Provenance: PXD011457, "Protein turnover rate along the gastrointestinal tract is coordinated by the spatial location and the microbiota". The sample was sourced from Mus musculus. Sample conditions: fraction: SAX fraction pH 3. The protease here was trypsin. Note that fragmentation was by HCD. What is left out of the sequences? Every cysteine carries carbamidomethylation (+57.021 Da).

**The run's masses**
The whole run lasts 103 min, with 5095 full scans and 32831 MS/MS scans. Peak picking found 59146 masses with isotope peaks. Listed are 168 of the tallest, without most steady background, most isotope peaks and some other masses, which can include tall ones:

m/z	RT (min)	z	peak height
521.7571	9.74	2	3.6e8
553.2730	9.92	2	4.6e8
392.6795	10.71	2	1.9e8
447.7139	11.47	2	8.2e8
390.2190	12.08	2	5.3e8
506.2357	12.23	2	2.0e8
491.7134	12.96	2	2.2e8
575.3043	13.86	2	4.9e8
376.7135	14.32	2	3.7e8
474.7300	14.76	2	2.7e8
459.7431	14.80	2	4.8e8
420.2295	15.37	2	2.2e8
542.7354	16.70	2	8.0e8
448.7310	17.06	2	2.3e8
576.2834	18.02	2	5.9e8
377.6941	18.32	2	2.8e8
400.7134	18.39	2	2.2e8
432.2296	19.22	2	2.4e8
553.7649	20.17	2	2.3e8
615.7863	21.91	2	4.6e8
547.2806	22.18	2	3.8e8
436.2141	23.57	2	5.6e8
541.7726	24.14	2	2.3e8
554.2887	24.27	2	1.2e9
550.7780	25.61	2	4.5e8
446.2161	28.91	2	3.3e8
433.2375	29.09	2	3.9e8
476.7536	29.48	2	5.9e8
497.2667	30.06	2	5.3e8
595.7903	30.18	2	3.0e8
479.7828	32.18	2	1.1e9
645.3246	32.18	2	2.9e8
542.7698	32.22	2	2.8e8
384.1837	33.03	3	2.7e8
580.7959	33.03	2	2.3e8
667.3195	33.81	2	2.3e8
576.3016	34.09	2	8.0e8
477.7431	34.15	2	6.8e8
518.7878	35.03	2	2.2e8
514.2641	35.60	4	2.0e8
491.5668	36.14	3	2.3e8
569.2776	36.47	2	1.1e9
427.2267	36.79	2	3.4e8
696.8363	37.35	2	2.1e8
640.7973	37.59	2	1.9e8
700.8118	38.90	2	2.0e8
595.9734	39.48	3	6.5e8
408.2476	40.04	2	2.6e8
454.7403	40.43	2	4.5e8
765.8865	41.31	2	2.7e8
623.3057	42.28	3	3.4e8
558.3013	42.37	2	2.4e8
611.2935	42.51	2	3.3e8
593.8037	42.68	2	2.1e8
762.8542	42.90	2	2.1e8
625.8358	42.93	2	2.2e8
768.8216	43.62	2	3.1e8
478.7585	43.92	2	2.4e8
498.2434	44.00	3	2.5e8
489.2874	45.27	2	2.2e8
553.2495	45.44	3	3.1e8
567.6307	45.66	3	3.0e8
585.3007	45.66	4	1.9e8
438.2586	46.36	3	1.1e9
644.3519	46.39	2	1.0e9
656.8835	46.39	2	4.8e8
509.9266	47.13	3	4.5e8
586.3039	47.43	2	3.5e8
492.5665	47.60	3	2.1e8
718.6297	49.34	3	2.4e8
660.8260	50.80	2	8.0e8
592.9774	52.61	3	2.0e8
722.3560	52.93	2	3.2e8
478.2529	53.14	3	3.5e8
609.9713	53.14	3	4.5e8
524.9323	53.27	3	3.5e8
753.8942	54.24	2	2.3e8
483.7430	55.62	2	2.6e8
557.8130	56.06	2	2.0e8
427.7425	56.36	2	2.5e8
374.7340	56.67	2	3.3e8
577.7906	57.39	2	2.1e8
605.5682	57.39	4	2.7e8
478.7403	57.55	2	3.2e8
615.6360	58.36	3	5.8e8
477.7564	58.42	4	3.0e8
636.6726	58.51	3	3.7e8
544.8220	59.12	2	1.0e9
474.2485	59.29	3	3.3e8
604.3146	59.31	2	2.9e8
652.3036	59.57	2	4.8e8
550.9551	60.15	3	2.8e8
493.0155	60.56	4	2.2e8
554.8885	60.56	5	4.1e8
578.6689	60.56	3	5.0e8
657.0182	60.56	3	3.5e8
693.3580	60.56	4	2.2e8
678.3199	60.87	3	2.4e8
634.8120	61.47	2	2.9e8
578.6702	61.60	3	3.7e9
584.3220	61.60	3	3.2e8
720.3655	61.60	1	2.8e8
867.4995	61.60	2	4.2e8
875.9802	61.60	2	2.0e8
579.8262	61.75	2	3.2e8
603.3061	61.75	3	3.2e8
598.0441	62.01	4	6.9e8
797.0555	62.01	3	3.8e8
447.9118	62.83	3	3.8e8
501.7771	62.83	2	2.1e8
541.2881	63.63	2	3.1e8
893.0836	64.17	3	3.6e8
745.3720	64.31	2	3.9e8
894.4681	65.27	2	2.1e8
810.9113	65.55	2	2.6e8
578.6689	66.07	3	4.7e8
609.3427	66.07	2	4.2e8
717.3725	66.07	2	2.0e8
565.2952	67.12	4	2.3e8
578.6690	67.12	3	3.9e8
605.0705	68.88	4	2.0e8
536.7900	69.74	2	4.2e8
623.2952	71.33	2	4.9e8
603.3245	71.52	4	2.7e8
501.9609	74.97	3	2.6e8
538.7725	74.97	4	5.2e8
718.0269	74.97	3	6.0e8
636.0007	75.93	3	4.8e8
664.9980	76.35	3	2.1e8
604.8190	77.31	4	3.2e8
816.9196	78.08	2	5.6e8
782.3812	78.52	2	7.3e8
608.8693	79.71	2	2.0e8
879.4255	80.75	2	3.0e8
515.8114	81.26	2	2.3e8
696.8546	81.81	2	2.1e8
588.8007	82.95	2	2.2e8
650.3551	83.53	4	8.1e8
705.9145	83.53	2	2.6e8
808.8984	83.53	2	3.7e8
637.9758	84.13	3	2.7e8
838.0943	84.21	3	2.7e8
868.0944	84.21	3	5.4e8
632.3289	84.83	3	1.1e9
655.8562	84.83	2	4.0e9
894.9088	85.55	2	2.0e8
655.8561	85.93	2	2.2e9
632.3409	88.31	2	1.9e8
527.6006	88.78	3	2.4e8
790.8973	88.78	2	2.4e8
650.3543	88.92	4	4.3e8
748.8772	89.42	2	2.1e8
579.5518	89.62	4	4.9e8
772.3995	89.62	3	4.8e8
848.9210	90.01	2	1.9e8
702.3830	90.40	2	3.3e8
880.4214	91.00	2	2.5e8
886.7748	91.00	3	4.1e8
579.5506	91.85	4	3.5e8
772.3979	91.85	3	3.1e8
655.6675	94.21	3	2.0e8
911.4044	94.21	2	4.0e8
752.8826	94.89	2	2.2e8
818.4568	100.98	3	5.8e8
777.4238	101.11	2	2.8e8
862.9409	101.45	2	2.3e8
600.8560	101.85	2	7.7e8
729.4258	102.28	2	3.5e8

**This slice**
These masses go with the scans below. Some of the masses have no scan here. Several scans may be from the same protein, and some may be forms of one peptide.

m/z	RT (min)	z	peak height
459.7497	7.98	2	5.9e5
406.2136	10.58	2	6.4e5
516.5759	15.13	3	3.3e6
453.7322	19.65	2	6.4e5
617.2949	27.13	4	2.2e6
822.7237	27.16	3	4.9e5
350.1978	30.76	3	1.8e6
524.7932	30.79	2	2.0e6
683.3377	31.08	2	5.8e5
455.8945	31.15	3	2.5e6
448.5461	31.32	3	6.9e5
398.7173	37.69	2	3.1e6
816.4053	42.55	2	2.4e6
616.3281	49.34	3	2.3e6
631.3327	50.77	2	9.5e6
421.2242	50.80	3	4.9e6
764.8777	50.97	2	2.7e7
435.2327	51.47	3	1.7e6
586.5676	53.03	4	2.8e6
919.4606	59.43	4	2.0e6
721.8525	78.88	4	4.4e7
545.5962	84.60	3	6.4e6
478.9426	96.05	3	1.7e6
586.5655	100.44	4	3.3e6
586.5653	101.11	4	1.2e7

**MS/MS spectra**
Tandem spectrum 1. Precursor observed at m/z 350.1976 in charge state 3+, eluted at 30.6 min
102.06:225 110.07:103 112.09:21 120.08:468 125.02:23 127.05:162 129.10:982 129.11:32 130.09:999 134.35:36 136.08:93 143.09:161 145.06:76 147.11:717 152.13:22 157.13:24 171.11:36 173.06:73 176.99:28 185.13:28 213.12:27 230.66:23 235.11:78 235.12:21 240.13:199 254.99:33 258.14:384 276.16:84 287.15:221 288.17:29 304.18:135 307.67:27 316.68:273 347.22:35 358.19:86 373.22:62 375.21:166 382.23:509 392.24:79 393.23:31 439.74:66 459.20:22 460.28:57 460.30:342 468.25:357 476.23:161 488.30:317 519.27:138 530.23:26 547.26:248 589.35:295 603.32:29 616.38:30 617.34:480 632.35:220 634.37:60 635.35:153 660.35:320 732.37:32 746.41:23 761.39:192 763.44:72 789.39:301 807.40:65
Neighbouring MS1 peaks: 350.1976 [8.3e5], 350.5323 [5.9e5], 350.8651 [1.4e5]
Fragment assignments: y1-NH3 (130.09) | y1-H2O (129.10) | y1 (147.11) | y6++ (382.23) | imm. F (120.08) | a3 (258.14) | y8++ (468.25) | b6 (660.35) | internal FRAL (488.30) | imm. E (102.06) | a6 (632.35) | internal FRA (375.21) | internal GDFR (476.23) | y2 (276.16) | y6 (763.44) | y7++ (439.74) | y6-H2O++ (373.22) | y4 (460.28) | b2 (171.11) | y5 (616.38) | y6-NH3 (746.41) | imm. R-NH3 (112.09)
Likeliest peptide: IGDFRALEK
Est. probability: 99%
Close rivals: none found

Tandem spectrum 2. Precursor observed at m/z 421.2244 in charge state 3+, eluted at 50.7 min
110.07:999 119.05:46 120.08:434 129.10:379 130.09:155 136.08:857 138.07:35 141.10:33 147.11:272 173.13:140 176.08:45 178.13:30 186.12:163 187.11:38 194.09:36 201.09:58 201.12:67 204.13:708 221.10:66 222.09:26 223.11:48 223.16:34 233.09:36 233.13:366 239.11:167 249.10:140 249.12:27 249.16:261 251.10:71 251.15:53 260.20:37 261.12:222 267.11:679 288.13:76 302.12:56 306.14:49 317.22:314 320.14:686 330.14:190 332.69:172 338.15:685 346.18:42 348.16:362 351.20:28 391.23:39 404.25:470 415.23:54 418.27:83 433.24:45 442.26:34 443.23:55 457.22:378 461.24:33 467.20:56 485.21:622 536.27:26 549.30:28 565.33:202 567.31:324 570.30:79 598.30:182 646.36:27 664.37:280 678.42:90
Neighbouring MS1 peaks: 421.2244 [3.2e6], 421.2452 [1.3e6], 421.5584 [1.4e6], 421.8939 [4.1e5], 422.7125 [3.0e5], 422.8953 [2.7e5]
Fragment assignments: imm. H (110.07) | imm. Y (136.08) | y2 (204.13) | b3-H2O (320.14) | b3 (338.15) | b2 (267.11) | b4 (485.21) | y4 (404.25) | imm. F (120.08) | y1-H2O (129.10) | a4 (457.22) | internal PY-CO (233.13) | internal EAF (348.16) | y5 (567.31) | y3 (317.22) | y6 (664.37) | y1 (147.11) | internal PY (261.12) | internal EAF-H2O (330.14) | b5 (598.30) | y6++ (332.69) | a2 (239.11) | y2-H2O (186.12) | y1-NH3 (130.09) | b2-H2O (249.10) | internal SL-CO (173.13) | a5 (570.30) | internal YS (251.10) | internal SL (201.12) | internal EA (201.09) | b4-H2O (467.20) | internal YS-CO (223.11) | y2-NH3 (187.11) | internal YS-H2O (233.09) | internal EAFL (461.24) | y5-H2O (549.30) | y6-H2O (646.36)
Likeliest peptide: HEAFLPYSLGK
Est. probability: 99%
Close rivals: none found

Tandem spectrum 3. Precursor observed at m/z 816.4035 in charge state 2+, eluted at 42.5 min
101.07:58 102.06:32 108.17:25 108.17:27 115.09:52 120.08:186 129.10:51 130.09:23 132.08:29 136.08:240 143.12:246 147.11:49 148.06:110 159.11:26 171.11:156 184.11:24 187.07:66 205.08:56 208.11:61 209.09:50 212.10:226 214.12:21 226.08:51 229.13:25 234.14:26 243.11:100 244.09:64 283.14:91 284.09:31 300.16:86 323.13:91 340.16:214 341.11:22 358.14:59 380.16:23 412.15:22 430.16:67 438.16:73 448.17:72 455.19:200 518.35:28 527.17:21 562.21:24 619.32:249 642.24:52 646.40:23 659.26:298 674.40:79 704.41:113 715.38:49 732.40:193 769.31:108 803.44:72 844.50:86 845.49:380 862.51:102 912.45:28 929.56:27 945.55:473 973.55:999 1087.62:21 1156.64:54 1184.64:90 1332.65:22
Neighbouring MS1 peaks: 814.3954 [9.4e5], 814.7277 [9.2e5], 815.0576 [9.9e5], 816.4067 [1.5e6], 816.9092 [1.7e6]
Fragment assignments: b8 (973.55) | a8 (945.55) | b7 (845.49) | y6 (659.26) | b5 (619.32) | a2 (143.12) | imm. Y (136.08) | internal PN (212.10) | internal QPN (340.16) | internal PNQD (455.19) | b6 (732.40) | b2 (171.11) | a6 (704.41) | y1 (148.06) | y7-H2O (769.31) | internal NQ (243.11) | b10 (1184.64) | b3 (300.16) | y4 (448.17) | y4-H2O (430.16) | y2-H2O (187.07) | internal QD (244.09) | internal NQD (358.14) | imm. Q (101.07) | y2 (205.08) | a10 (1156.64) | y6-NH3 (642.24) | b6-NH3 (715.38) | imm. E (102.06) | y5 (562.21) | internal PN-CO (184.11) | y11 (1332.65)
Likeliest peptide: AVEYRLIQPNQDGE
Est. probability: 99%
Close rivals: none found

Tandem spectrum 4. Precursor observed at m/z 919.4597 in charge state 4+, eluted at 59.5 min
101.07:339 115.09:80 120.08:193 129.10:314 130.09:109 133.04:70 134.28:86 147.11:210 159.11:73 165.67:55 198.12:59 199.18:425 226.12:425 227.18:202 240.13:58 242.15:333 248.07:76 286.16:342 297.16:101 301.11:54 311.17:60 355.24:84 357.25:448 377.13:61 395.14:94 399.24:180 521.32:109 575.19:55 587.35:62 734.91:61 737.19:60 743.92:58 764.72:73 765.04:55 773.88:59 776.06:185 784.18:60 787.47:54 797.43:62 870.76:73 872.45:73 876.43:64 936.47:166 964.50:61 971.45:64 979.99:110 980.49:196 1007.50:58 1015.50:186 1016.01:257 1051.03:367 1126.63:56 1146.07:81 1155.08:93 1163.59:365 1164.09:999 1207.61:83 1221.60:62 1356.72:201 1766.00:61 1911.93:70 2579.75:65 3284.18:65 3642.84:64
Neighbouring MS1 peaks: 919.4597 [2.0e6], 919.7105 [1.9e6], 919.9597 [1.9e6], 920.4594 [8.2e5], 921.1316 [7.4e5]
Fragment assignments: y22++ 13C (1164.09) | a2 (199.18) | y20++ (1051.03) | y22++ (1163.59) | imm. Q (101.07) | y1-H2O (129.10) | y19++ 13C (1016.01) | y1 (147.11) | b2 (227.18) | y13 (1356.72) | y18++ 13C (980.49) | imm. F (120.08) | y19++ (1015.50) | y22+++ (776.06) | y17++ (936.47) | y18++ (979.99) | y1-NH3 (130.09) | internal PQA (297.16) | internal SCF (395.14) | y22-NH3++ (1155.08) | b3 (355.24) | imm. C(cam) (133.04) | y6 (587.35) | internal SCF-H2O (377.13) | internal QGD (301.11)
Likeliest peptide: LLQSCFSVLQGDPQAASEEEKPTAQRSEGIQAAK with an M+1 precursor
Est. probability: 90%
Close rivals: none found

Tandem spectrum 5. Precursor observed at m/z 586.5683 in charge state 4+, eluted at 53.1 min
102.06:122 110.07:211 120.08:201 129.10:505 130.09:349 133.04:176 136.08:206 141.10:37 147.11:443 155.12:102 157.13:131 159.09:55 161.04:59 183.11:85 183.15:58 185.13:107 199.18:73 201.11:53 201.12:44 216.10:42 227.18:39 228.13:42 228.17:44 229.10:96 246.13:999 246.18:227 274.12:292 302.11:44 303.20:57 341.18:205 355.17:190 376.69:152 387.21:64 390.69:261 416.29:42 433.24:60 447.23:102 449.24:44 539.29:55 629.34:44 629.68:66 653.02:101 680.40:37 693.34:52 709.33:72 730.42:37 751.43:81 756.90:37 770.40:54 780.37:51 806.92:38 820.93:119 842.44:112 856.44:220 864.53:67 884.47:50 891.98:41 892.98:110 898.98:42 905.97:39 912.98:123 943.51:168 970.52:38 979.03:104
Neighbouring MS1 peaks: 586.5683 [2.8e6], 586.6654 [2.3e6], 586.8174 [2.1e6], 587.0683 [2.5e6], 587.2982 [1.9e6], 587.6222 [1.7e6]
Fragment assignments: a2 (246.13) | y1-H2O (129.10) | y1 (147.11) | y1-NH3 (130.09) | b2 (274.12) | y2 (246.18) | a1 (133.04) | y19++ (943.51) | internal IA-CO (157.13) | imm. E (102.06) | y18++ (892.98) | internal IA (185.13) | y20++ (979.03) | y20+++ (653.02) | internal SL-H2O (183.11) | internal LI-CO (199.18) | y19+++ 13C (629.68) | b3 (387.21) | y18-NH3++ (884.47) | internal SL (201.12) | y2-H2O (228.17) | y19+++ (629.34) | internal TGG (216.10) | internal LI (227.18) | y20-NH3++ (970.52) | y7 (730.42)
Likeliest peptide: CLIATGGTPRSLSAIDRAGAEVK
Est. probability: 90%
Close rivals: none found

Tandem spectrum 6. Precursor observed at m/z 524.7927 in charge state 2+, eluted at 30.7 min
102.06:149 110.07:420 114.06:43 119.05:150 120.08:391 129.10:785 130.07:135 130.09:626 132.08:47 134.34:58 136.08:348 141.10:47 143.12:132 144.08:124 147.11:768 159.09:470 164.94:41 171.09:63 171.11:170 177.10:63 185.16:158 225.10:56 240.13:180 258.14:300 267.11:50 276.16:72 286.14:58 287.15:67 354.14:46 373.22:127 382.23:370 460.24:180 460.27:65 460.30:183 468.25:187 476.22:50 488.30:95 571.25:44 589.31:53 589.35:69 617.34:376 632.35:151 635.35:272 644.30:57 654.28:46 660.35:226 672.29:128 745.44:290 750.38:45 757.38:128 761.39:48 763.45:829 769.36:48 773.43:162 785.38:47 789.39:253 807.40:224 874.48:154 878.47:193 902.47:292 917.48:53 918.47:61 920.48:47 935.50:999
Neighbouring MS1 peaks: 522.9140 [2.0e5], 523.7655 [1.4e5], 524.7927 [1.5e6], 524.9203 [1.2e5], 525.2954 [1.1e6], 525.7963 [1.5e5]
Same neutral mass as scan 1, at another charge and at about the same time. Shared peaks include scan 1's b2, b6, y1, y2, y4, y6, y6++ and y8++.
Fragment assignments: y8 (935.50) | y6 (763.45) | y1-H2O (129.10) | y1 (147.11) | y1-NH3 (130.09) | imm. F (120.08) | y6++ (382.23) | a3 (258.14) | b8 (902.47) | y6-H2O (745.44) | b6 (660.35) | y7 (878.47) | y8++ (468.25) | b2 (171.11) | b7 (773.43) | a8 (874.48) | a6 (632.35) | imm. E (102.06) | a2 (143.12) | y6-H2O++ (373.22) | internal FRAL (488.30) | y2 (276.16) | y4 (460.27) | y8-NH3 (918.47) | b3 (286.14) | y8-H2O (917.48) | b5 (589.31) | internal GDFR (476.22)
Likeliest peptide: IGDFRALEK
Est. probability: 99%
Close rivals: none found

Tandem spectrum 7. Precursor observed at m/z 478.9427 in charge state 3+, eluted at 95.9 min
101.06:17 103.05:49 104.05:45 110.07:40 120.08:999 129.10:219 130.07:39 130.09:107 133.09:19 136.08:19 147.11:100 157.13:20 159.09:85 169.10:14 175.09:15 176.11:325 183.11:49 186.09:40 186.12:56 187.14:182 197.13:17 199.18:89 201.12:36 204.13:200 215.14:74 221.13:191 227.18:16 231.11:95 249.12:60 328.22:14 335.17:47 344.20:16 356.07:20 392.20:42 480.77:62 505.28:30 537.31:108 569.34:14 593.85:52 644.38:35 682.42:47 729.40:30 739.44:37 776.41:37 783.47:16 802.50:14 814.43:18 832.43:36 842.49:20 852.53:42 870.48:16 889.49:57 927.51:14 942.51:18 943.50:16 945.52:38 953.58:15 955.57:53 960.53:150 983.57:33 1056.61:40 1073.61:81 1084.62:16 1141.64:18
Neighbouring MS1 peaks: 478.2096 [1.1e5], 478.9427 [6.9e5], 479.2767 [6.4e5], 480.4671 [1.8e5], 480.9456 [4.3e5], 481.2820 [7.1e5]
Fragment assignments: imm. F (120.08) | y1-H2O (129.10) | y2 (204.13) | a2 (221.13) | internal TL-CO (187.14) | y9 (960.53) | y10++ (537.31) | y1-NH3 (130.09) | y1 (147.11) | b2-H2O (231.11) | internal LL-CO (199.18) | y10 (1073.61) | internal TL (215.14) | y9++ (480.77) | b2 (249.12) | y8 (889.49) | y2-H2O (186.12) | y11++ (593.85) | y3 (335.17) | imm. M (104.05) | y4 (392.20) | y7 (776.41) | y12++ (644.38) | y5 (505.28) | y9-H2O (942.51) | internal TL-H2O (197.13) | b3-H2O (344.20) | y9-NH3 (943.50) | internal LL (227.18) | internal TLL (328.22)
Likeliest peptide: FTLLALRDLGMGK
Est. probability: 99%
Close rivals: none found

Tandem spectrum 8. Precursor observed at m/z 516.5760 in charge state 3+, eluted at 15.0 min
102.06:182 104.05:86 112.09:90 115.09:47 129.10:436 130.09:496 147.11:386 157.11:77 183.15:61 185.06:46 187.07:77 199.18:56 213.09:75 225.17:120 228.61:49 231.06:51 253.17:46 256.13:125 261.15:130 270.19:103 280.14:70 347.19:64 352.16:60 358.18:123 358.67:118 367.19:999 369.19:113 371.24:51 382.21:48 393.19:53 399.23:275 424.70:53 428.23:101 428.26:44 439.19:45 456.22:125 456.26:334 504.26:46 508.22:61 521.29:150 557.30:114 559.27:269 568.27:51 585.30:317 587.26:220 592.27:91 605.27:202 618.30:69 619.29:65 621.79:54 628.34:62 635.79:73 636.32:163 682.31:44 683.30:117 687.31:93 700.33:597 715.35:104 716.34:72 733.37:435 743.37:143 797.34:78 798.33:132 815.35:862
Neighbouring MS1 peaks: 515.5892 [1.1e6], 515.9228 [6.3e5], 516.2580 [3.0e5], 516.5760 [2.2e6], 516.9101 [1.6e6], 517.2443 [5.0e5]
Fragment assignments: y6++ (367.19) | b7 (815.35) | b6 (700.33) | y1-NH3 (130.09) | y1-H2O (129.10) | y6 (733.37) | y1 (147.11) | b4 (456.26) | b5 (585.30) | b3 (399.23) | internal PDRSM (587.26) | imm. E (102.06) | y5 (636.32) | y4 (521.29) | b7-NH3 (798.33) | y4++ (261.15) | internal PDRS (456.22) | y6-H2O++ (358.18) | y6-NH3++ (358.67) | b6-NH3 (683.30) | a5 (557.30) | internal PDR (369.19) | y6-H2O (715.35) | b2 (270.19) | y12-H2O++ (687.31) | b10++ (592.27) | imm. R-NH3 (112.09) | imm. M (104.05) | b7-H2O (797.34) | internal EG (187.07) | internal DP (213.09) | b11++ (635.79) | y6-NH3 (716.34) | y5-H2O (618.30) | y5-NH3 (619.29) | y7++ (424.70) | a3 (371.24) | internal DD (231.06) | b5-NH3 (568.27) | b3-NH3 (382.21) | b2-NH3 (253.17) | y4-NH3 (504.26) | b6-H2O (682.31) | a4 (428.26)
Likeliest peptide: RLEGEDDPDRSMK
Est. probability: 99%
Close rivals: none found

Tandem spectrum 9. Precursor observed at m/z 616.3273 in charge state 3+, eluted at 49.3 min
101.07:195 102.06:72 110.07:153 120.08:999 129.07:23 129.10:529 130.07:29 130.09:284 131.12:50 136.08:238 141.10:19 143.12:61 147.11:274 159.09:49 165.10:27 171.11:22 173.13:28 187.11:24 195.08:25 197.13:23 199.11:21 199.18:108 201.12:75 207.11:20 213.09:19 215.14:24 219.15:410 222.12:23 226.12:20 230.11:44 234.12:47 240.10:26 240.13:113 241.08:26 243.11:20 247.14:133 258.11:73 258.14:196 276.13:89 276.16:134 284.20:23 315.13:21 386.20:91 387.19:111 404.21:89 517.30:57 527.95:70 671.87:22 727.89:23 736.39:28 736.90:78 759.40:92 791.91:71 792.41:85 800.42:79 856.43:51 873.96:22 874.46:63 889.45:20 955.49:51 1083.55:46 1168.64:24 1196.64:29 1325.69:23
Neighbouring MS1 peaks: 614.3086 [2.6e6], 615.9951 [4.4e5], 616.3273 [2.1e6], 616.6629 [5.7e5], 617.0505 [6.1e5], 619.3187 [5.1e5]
Fragment assignments: imm. F (120.08) | y1-H2O (129.10) | a2 (219.15) | y1-NH3 (130.09) | y1 (147.11) | y2-H2O (258.14) | imm. Q (101.07) | y2 (276.16) | b2 (247.14) | y3-NH3 (387.19) | y7 (759.40) | y3-H2O (386.20) | internal FQ (276.13) | y3 (404.21) | y14-NH3++ 13C (792.41) | y14++ (800.42) | y13++ 13C (736.90) | internal SL (201.12) | internal QE (258.11) | imm. E (102.06) | y14-NH3++ (791.91) | y15++ 13C (874.46) | internal IG-CO (143.12) | y4 (517.30) | internal QE-CO (230.11) | internal SL-CO (173.13) | y13++ (736.39) | internal QE-H2O (240.10) | y13-NH3++ (727.89) | internal IG (171.11) | y15++ (873.96) | y12++ (671.87) | internal GGQ (243.11)
Likeliest peptide: VFQESLRNIGGQIQEK with an M+1 precursor
Est. probability: 45%
Close rivals: VFQ[+0.9840]ESLRNIGGQIQEK (35%); VFQESLRN[+0.9840]IGGQIQEK (5%)
The extra dalton could be deamidation or an isotope peak.

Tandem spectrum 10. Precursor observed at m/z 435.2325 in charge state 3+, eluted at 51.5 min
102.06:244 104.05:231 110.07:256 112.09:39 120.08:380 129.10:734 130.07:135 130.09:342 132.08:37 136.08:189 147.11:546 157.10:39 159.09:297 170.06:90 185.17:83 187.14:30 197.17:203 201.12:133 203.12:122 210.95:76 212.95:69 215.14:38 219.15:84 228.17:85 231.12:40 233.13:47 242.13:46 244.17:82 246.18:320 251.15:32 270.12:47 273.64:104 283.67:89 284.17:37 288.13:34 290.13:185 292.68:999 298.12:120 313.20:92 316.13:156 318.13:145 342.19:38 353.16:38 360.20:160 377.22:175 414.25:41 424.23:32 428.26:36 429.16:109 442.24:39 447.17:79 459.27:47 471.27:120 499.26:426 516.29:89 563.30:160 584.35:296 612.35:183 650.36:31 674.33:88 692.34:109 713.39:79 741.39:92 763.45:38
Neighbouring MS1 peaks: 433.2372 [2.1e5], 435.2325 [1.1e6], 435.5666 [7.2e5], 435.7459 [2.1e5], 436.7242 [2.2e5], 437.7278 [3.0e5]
Fragment assignments: a2 (129.10) | y1 (147.11) | b5 (499.26) | y1-NH3 (130.09) | y2 (246.18) | imm. W (159.09) | a6 (584.35) | imm. E (102.06) | imm. M (104.05) | internal WM-CO (290.13) | b6 (612.35) | y3 (377.22) | y4 (563.30) | internal EW (316.13) | internal WM (318.13) | internal MV-CO (203.12) | internal EW-H2O (298.12) | a5 (471.27) | internal EWM-H2O (429.16) | y5 (692.34) | y4-NH3++ (273.64) | b3 (313.20) | b7 (741.39) | y5-H2O (674.33) | y2-H2O (228.17) | internal EWM (447.17) | a7 (713.39) | a4 (414.25) | internal MV (231.12) | b2 (157.10) | imm. R-NH3 (112.09) | b4 (442.24) | internal EW-CO (288.13) | b4-H2O (424.23)
Likeliest peptide: GVREGIEWMVK
Est. probability: 99%
Close rivals: none found

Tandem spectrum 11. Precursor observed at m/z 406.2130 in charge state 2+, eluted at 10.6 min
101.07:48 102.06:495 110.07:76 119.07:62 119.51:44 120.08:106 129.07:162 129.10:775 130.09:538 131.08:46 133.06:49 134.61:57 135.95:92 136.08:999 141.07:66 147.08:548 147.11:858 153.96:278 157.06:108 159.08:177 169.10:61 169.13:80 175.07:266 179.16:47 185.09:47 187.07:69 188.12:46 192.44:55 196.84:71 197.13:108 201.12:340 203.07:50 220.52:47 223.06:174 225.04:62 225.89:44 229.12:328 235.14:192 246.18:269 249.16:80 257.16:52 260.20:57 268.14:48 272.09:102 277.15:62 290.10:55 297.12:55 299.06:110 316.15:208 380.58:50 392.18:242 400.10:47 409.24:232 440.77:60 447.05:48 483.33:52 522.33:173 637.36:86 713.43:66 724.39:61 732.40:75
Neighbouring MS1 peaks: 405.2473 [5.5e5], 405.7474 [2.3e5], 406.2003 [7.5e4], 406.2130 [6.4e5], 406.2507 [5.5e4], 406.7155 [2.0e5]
Fragment assignments: imm. Y (136.08) | y1 (147.11) | y1-H2O (129.10) | a2 (147.08) | y1-NH3 (130.09) | internal DI-CO (201.12) | internal DI (229.12) | y2 (246.18) | b2 (175.07) | internal DIY (392.18) | y3 (409.24) | internal SDI (316.15) | y4 (522.33) | b2-H2O (157.06) | b3-H2O (272.09) | y5 (637.36) | internal IY-CO (249.16) | internal IY (277.15) | y6 (724.39) | b3 (290.10) | internal SD (203.07)
Likeliest peptide: SSDIYVK
Est. probability: 99%
Close rivals: none found

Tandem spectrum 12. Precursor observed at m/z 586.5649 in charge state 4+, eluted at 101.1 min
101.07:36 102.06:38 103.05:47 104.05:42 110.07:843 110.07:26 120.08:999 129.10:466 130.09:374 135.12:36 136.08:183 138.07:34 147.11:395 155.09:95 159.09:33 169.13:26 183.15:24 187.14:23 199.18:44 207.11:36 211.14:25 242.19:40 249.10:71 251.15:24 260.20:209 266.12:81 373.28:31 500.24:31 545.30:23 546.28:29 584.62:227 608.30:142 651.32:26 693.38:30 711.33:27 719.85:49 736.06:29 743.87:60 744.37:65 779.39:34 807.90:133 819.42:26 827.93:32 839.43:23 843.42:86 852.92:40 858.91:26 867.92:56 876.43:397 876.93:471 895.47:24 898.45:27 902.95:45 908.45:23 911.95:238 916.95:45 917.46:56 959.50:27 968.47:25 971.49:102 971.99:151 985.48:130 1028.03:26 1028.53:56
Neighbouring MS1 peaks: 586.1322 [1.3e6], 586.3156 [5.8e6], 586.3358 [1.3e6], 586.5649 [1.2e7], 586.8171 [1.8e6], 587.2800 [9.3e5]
Fragment assignments: imm. F (120.08) | imm. H (110.07) | b16++ 13C (876.93) | y1-H2O (129.10) | b16++ (876.43) | y1 (147.11) | y1-NH3 (130.09) | b17++ (911.95) | b16+++ (584.62) | y2 (260.20) | b17+++ (608.30) | b18++ (985.48) | b2 (266.12) | b2-NH3 (249.10) | b16-NH3++ (867.92) | b13++ (719.85) | y2-H2O (242.19) | imm. Q (101.07) | y3 (373.28) | b9++ (500.24) | b15+++ (546.28) | b13-NH3++ (711.33) | y3++ (187.14)
Likeliest peptide: HQGRFQTSGPARDVVDAFLLK with an M+1 precursor
Est. probability: 90%
Close rivals: none found

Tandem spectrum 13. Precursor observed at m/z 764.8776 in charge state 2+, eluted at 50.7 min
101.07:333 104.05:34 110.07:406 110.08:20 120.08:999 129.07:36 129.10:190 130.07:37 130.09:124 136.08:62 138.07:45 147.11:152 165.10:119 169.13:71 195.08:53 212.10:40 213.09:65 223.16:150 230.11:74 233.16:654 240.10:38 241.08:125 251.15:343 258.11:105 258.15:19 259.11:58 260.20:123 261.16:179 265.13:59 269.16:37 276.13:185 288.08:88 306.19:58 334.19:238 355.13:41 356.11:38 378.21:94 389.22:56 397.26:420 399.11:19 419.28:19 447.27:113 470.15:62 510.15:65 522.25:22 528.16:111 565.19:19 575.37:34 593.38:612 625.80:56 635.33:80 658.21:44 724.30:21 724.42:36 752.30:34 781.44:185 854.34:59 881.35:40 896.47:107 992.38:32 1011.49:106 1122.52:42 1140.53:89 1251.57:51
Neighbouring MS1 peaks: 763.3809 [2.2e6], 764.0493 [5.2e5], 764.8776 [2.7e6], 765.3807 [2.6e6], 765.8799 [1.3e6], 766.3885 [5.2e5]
Fragment assignments: none made
Likeliest peptide: unknown

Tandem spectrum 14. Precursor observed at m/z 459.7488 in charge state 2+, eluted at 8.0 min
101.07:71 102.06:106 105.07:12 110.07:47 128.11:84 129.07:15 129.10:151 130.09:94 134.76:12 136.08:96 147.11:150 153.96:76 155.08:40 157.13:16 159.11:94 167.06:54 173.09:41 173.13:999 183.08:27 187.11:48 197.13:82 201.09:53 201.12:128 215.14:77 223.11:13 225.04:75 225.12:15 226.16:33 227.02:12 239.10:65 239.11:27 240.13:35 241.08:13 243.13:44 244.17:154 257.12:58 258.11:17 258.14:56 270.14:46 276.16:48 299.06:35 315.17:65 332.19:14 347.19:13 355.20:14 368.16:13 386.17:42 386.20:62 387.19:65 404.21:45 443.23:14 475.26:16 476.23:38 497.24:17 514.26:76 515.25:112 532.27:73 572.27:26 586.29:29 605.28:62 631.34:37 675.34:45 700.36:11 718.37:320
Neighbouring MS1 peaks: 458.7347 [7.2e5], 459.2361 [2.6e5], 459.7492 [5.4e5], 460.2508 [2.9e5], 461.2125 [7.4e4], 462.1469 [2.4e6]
Fragment assignments: a2 (173.13) | y6 (718.37) | y1-H2O (129.10) | y1 (147.11) | b2 (201.12) | y4-NH3 (515.25) | imm. E (102.06) | y1-NH3 (130.09) | internal SV-CO (159.11) | y4-H2O (514.26) | y4 (532.27) | imm. Q (101.07) | internal SVQ (315.17) | y3-NH3 (387.19) | y3-H2O (386.20) | internal QQ (257.12) | y2-H2O (258.14) | internal SV (187.11) | y2 (276.16) | b3-H2O (270.14) | y3 (404.21) | internal QQE (386.17) | y5 (631.34) | internal QE (258.11) | internal SVQQ (443.23) | internal QQE-H2O (368.16) | y6-H2O (700.36)
Likeliest peptide: SISVQQEK
Est. probability: 90%
Close rivals: none found

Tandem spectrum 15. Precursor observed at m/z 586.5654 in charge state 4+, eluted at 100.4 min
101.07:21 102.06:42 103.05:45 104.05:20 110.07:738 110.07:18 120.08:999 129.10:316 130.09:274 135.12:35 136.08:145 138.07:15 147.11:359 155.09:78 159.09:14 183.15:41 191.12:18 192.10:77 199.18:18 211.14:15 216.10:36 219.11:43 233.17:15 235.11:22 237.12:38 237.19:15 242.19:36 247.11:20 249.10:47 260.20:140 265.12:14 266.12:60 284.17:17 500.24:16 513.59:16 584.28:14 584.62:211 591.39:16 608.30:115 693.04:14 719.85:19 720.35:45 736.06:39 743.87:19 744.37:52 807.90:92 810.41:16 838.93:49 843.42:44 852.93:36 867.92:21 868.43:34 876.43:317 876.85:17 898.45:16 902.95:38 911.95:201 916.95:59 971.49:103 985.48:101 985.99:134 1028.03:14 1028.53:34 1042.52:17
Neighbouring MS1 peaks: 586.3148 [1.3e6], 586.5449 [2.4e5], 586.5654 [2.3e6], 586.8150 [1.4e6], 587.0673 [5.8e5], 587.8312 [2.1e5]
Fragment assignments: imm. F (120.08) | imm. H (110.07) | y1 (147.11) | b16++ (876.43) | y1-H2O (129.10) | y1-NH3 (130.09) | b16+++ (584.62) | b17++ (911.95) | y2 (260.20) | b18++ 13C (985.99) | b17+++ (608.30) | b18++ (985.48) | b2 (266.12) | b2-NH3 (249.10) | b13++ 13C (720.35) | internal AF (219.11) | b17-H2O++ (902.95) | y2-H2O (242.19) | b16-NH3++ 13C (868.43) | imm. Q (101.07) | b16-NH3++ (867.92) | b13++ (719.85) | internal AF-CO (191.12) | b9++ (500.24) | y5 (591.39) | b15-NH3++ (810.41) | y19+++ (693.04) | b11++ (584.28)
Likeliest peptide: HQGRFQTSGPARDVVDAFLLK with an M+1 precursor
Est. probability: 90%
Close rivals: none found

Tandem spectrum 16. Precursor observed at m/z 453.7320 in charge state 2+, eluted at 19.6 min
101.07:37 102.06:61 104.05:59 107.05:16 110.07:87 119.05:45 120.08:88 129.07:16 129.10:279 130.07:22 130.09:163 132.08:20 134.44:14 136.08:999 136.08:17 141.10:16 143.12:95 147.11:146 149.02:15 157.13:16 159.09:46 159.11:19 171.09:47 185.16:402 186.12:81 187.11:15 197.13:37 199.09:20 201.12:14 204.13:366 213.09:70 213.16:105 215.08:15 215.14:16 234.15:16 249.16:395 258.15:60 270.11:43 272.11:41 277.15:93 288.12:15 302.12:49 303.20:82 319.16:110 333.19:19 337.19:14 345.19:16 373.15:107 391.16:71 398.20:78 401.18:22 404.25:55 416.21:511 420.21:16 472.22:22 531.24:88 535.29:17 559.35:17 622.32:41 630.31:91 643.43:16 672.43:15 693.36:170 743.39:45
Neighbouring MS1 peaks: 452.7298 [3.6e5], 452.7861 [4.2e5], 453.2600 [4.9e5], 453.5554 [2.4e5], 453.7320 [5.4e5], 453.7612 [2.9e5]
Fragment assignments: imm. Y (136.08) | y4 (416.21) | internal LV-CO (185.16) | a2 (249.16) | y2 (204.13) | y1-H2O (129.10) | y1-NH3 (130.09) | y1 (147.11) | y3 (319.16) | internal LV (213.16) | b2 (277.15) | y6 (630.31) | y5 (531.24) | y2-H2O (186.12) | y4-H2O (398.20) | internal DP (213.09) | y7 (743.39) | internal PDG (270.11) | y2-NH3 (187.11)
Likeliest peptide: YLVDPDGK
Est. probability: 99%
Close rivals: none found

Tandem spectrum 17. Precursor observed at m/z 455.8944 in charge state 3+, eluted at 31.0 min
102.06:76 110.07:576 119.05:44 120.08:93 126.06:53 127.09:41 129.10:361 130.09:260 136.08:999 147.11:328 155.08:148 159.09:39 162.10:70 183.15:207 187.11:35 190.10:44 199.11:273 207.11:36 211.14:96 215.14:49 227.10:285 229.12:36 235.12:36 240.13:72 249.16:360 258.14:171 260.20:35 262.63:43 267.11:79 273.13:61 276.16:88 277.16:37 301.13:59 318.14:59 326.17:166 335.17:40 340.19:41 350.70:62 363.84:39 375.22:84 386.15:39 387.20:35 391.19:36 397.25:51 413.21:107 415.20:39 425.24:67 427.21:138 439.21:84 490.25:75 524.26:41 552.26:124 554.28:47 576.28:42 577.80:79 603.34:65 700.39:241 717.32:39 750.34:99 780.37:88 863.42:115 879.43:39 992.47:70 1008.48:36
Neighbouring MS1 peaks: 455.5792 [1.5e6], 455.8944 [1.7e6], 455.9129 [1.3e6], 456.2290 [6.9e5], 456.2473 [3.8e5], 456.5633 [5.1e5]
Fragment assignments: imm. Y (136.08) | imm. H (110.07) | y1-H2O (129.10) | a2 (249.16) | y1 (147.11) | internal PE (227.10) | internal PE-CO (199.11) | y1-NH3 (130.09) | y2-H2O (258.14) | y7 (863.42) | y3 (413.21) | y6 (750.34) | y2 (276.16) | internal HE (267.11) | imm. E (102.06) | y8 (992.47) | internal YH-CO (273.13) | internal YH (301.13) | y4 (576.28) | internal PEL (340.19) | y9+++ (363.84) | b2 (277.16) | y3++ (207.11)
Likeliest peptide: LYPELSSYHEK
Est. probability: 99%
Close rivals: none found

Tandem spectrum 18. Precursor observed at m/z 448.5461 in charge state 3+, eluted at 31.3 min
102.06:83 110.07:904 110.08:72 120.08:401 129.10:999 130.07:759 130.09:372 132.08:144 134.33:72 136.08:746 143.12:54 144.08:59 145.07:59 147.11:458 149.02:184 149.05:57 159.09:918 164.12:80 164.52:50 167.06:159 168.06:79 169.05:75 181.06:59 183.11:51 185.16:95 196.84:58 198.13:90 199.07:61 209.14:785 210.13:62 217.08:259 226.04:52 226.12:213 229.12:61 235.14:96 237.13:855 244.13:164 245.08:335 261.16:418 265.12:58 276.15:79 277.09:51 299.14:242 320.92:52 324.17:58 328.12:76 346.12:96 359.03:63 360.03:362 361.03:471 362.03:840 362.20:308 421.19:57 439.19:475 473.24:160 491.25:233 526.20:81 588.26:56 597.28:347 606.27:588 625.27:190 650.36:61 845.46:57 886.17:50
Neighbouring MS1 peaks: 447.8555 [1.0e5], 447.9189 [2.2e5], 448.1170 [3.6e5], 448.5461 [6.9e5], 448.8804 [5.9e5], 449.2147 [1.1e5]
Fragment assignments: y1-H2O (129.10) | imm. W (159.09) | imm. H (110.07) | b2 (237.13) | a2 (209.14) | y5 (606.27) | b4 (439.19) | y1 (147.11) | y2 (261.16) | y1-NH3 (130.09) | a5 (597.28) | internal DE (245.08) | y3 (362.20) | internal DE-CO (217.08) | y4 (491.25) | b5 (625.27) | y2-NH3 (244.13) | y4-H2O (473.24) | internal DET (346.12) | imm. E (102.06) | internal DET-H2O (328.12) | internal LD (229.12) | b3 (324.17) | b4-H2O (421.19) | y5-H2O (588.26)
Likeliest peptide: HVSDWLDETNK
Est. probability: 99%
Close rivals: none found

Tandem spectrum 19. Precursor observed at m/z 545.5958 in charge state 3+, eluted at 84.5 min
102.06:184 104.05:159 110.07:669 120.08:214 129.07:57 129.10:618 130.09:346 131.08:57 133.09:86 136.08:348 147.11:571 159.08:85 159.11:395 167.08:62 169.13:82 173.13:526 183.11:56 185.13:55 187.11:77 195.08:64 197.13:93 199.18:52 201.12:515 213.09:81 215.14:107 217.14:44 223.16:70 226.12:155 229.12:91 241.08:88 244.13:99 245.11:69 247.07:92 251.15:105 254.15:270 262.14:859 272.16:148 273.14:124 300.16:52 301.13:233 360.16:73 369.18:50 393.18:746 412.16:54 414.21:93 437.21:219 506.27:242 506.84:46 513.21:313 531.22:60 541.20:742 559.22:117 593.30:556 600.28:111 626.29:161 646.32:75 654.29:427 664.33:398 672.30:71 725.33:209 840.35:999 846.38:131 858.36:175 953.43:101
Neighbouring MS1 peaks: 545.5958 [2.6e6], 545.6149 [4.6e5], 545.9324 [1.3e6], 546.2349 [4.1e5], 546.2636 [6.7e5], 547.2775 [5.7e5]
Fragment assignments: b7-H2O (840.35) | y2 (262.14) | y3 (393.18) | b4-H2O (541.20) | imm. H (110.07) | y1-H2O (129.10) | y1 (147.11) | y5 (593.30) | internal SL-CO (173.13) | internal SL (201.12) | b5-H2O (654.29) | y6 (664.33) | imm. Y (136.08) | y1-NH3 (130.09) | internal LAS-H2O (254.15) | y4 (506.27) | internal YH (301.13) | internal HLAD (437.21) | b6-H2O (725.33) | a1 (102.06) | b7 (858.36) | imm. M (104.05) | internal LAS (272.16) | internal YH-CO (273.14) | b4 (559.22) | internal HL (251.15) | b8-H2O (953.43) | y2-H2O (244.13) | internal YHL (414.21) | internal MD (247.07) | internal DL (229.12) | b2-H2O (241.08) | internal AS (159.08) | y6-H2O (646.32) | internal LMD (360.16) | b5 (672.30) | internal HL-CO (223.16) | y2-NH3 (245.11) | a4 (531.22) | internal AS-CO (131.08) | internal SL-H2O (183.11) | internal LA (185.13) | internal LAD (300.16)
Likeliest peptide: EEYHLADLASLMDK
Est. probability: 99%
Close rivals: none found

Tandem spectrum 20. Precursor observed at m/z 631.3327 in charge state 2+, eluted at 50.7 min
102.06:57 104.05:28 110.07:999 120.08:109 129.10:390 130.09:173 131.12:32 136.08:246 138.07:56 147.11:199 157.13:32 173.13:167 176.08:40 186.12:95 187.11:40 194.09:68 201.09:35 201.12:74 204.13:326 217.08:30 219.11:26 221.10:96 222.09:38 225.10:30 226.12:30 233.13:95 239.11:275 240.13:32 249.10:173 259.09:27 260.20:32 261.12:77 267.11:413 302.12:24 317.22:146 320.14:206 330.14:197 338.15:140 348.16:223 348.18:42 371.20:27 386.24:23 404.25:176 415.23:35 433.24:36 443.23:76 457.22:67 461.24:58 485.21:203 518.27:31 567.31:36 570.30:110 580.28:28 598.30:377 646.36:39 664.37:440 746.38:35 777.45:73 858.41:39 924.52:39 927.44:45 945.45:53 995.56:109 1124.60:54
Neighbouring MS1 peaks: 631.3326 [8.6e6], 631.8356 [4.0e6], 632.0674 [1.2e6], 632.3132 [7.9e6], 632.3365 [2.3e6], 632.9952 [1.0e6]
Same neutral mass as scan 2, in a different charge state and at about the same time. The peaks in common include that scan's b4, b5, y1, y2, y3, y4, y5 and y6.
Fragment assignments: imm. H (110.07) | y6 (664.37) | b2 (267.11) | y1-H2O (129.10) | b5 (598.30) | y2 (204.13) | a2 (239.11) | imm. Y (136.08) | internal EAF (348.16) | b3-H2O (320.14) | b4 (485.21) | y1 (147.11) | internal EAF-H2O (330.14) | y4 (404.25) | y1-NH3 (130.09) | b2-H2O (249.10) | internal SL-CO (173.13) | y3 (317.22) | b3 (338.15) | a5 (570.30) | imm. F (120.08) | y9 (995.56) | internal PY-CO (233.13) | y2-H2O (186.12) | internal PY (261.12) | internal SL (201.12) | y7 (777.45) | a4 (457.22) | internal EAFL (461.24) | imm. E (102.06) | y10 (1124.60) | b8 (945.45) | b8-H2O (927.44) | b6++ (348.18) | y2-NH3 (187.11) | y6-H2O (646.36) | b7 (858.41) | y8 (924.52) | y5 (567.31) | internal EA (201.09) | b5-H2O (580.28) | internal AF (219.11) | y4-H2O (386.24)
Likeliest peptide: HEAFLPYSLGK
Est. probability: 99%
Close rivals: none found

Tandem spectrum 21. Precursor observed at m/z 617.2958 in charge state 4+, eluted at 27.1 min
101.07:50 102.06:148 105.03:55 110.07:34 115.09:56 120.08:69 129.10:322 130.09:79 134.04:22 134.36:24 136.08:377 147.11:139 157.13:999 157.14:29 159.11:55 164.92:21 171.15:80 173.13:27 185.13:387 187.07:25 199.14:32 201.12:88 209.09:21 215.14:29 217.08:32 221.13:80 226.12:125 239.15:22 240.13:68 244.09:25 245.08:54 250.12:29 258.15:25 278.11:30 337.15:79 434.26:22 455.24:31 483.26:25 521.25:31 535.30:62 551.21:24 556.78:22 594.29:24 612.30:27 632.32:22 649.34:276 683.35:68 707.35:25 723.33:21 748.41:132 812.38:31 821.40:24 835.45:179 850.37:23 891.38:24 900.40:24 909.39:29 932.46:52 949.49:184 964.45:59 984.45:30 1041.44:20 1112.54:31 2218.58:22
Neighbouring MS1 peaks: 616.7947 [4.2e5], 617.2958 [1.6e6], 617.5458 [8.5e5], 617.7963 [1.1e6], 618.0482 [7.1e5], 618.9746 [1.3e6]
Fragment assignments: a2 (157.13) | b2 (185.13) | imm. Y (136.08) | y1-H2O (129.10) | y5 (649.34) | y8 (949.49) | y7 (835.45) | imm. E (102.06) | y1 (147.11) | y6 (748.41) | internal PQ (226.12) | y1-NH3 (130.09) | internal KE-H2O (240.13) | y4 (535.30) | y16++ (964.45) | internal DE (245.08) | y8-NH3 (932.46) | imm. Q (101.07) | internal DE-CO (217.08) | y9 (1112.54) | internal NY (278.11) | internal NY-CO (250.12) | internal PQKEE (612.30) | internal EN (244.09) | internal KE (258.15) | internal EPQK (483.26) | internal AD (187.07) | y15++ (900.40) | y9++ (556.78) | y3 (434.26) | y5-NH3 (632.32)
Likeliest peptide: AIEPQKEEADENYNSVNTRMK
Est. probability: 99%
Close rivals: none found

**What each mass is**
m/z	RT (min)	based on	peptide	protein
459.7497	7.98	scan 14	SISVQQEK	Atp5pb
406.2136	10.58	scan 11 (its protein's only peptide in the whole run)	SSDIYVK	Fer1l4 (rests on one peptide)
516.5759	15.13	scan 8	RLEGEDDPDRSMK	Chga
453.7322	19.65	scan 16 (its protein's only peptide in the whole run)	YLVDPDGK	Gpx7 (rests on one peptide)
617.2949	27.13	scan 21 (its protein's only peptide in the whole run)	AIEPQKEEADENYNSVNTRMK	Stx4 (rests on one peptide)
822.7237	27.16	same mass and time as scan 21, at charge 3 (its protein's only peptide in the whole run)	AIEPQKEEADENYNSVNTRMK	Stx4 (rests on one peptide)
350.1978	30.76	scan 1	IGDFRALEK	Aifm1
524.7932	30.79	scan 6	IGDFRALEK	Aifm1
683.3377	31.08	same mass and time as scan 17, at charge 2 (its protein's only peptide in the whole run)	LYPELSSYHEK	Sh3yl1 (rests on one peptide)
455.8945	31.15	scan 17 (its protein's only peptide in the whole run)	LYPELSSYHEK	Sh3yl1 (rests on one peptide)
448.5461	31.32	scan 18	HVSDWLDETNK	Strbp
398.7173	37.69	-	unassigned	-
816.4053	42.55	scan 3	AVEYRLIQPNQDGE	Unc45a
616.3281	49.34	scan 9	VFQESLRNIGGQIQEK with an M+1 precursor (uncertain)	Unc45a
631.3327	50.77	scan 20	HEAFLPYSLGK	Cyp2s1
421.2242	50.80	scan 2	HEAFLPYSLGK	Cyp2s1
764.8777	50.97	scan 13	unassigned	-
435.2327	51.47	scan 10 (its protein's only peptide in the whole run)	GVREGIEWMVK	Arfrp1 (rests on one peptide)
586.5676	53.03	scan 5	CLIATGGTPRSLSAIDRAGAEVK	Aifm1
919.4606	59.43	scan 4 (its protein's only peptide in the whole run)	LLQSCFSVLQGDPQAASEEEKPTAQRSEGIQAAK with an M+1 precursor	Zzef1 (rests on one peptide)
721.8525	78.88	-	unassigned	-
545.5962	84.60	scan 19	EEYHLADLASLMDK	Mrps27
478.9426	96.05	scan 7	FTLLALRDLGMGK	Cyp2s1
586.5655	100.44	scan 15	HQGRFQTSGPARDVVDAFLLK with an M+1 precursor	Cyp2s1
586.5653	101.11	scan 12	HQGRFQTSGPARDVVDAFLLK with an M+1 precursor	Cyp2s1

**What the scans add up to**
- Scans 1, 5 and 6: 2 peptides of Apoptosis-inducing factor 1, mitochondrial (Aifm1, Q9Z0X1). These scans cover residues 255-277 and 286-294 of its 612 residues.
- Scans 2, 7, 12, 15 and 20: 3 peptides of Cytochrome P450 2S1 (Cyp2s1, Q9DBX6). These scans cover residues 131-143, 256-276 and 428-438 of its 501 residues.
- Scans 3 and 9: 2 peptides of Protein unc-45 homolog A (Unc45a, Q99KD5). These scans cover residues 127-142 and 931-944 of its 944 residues.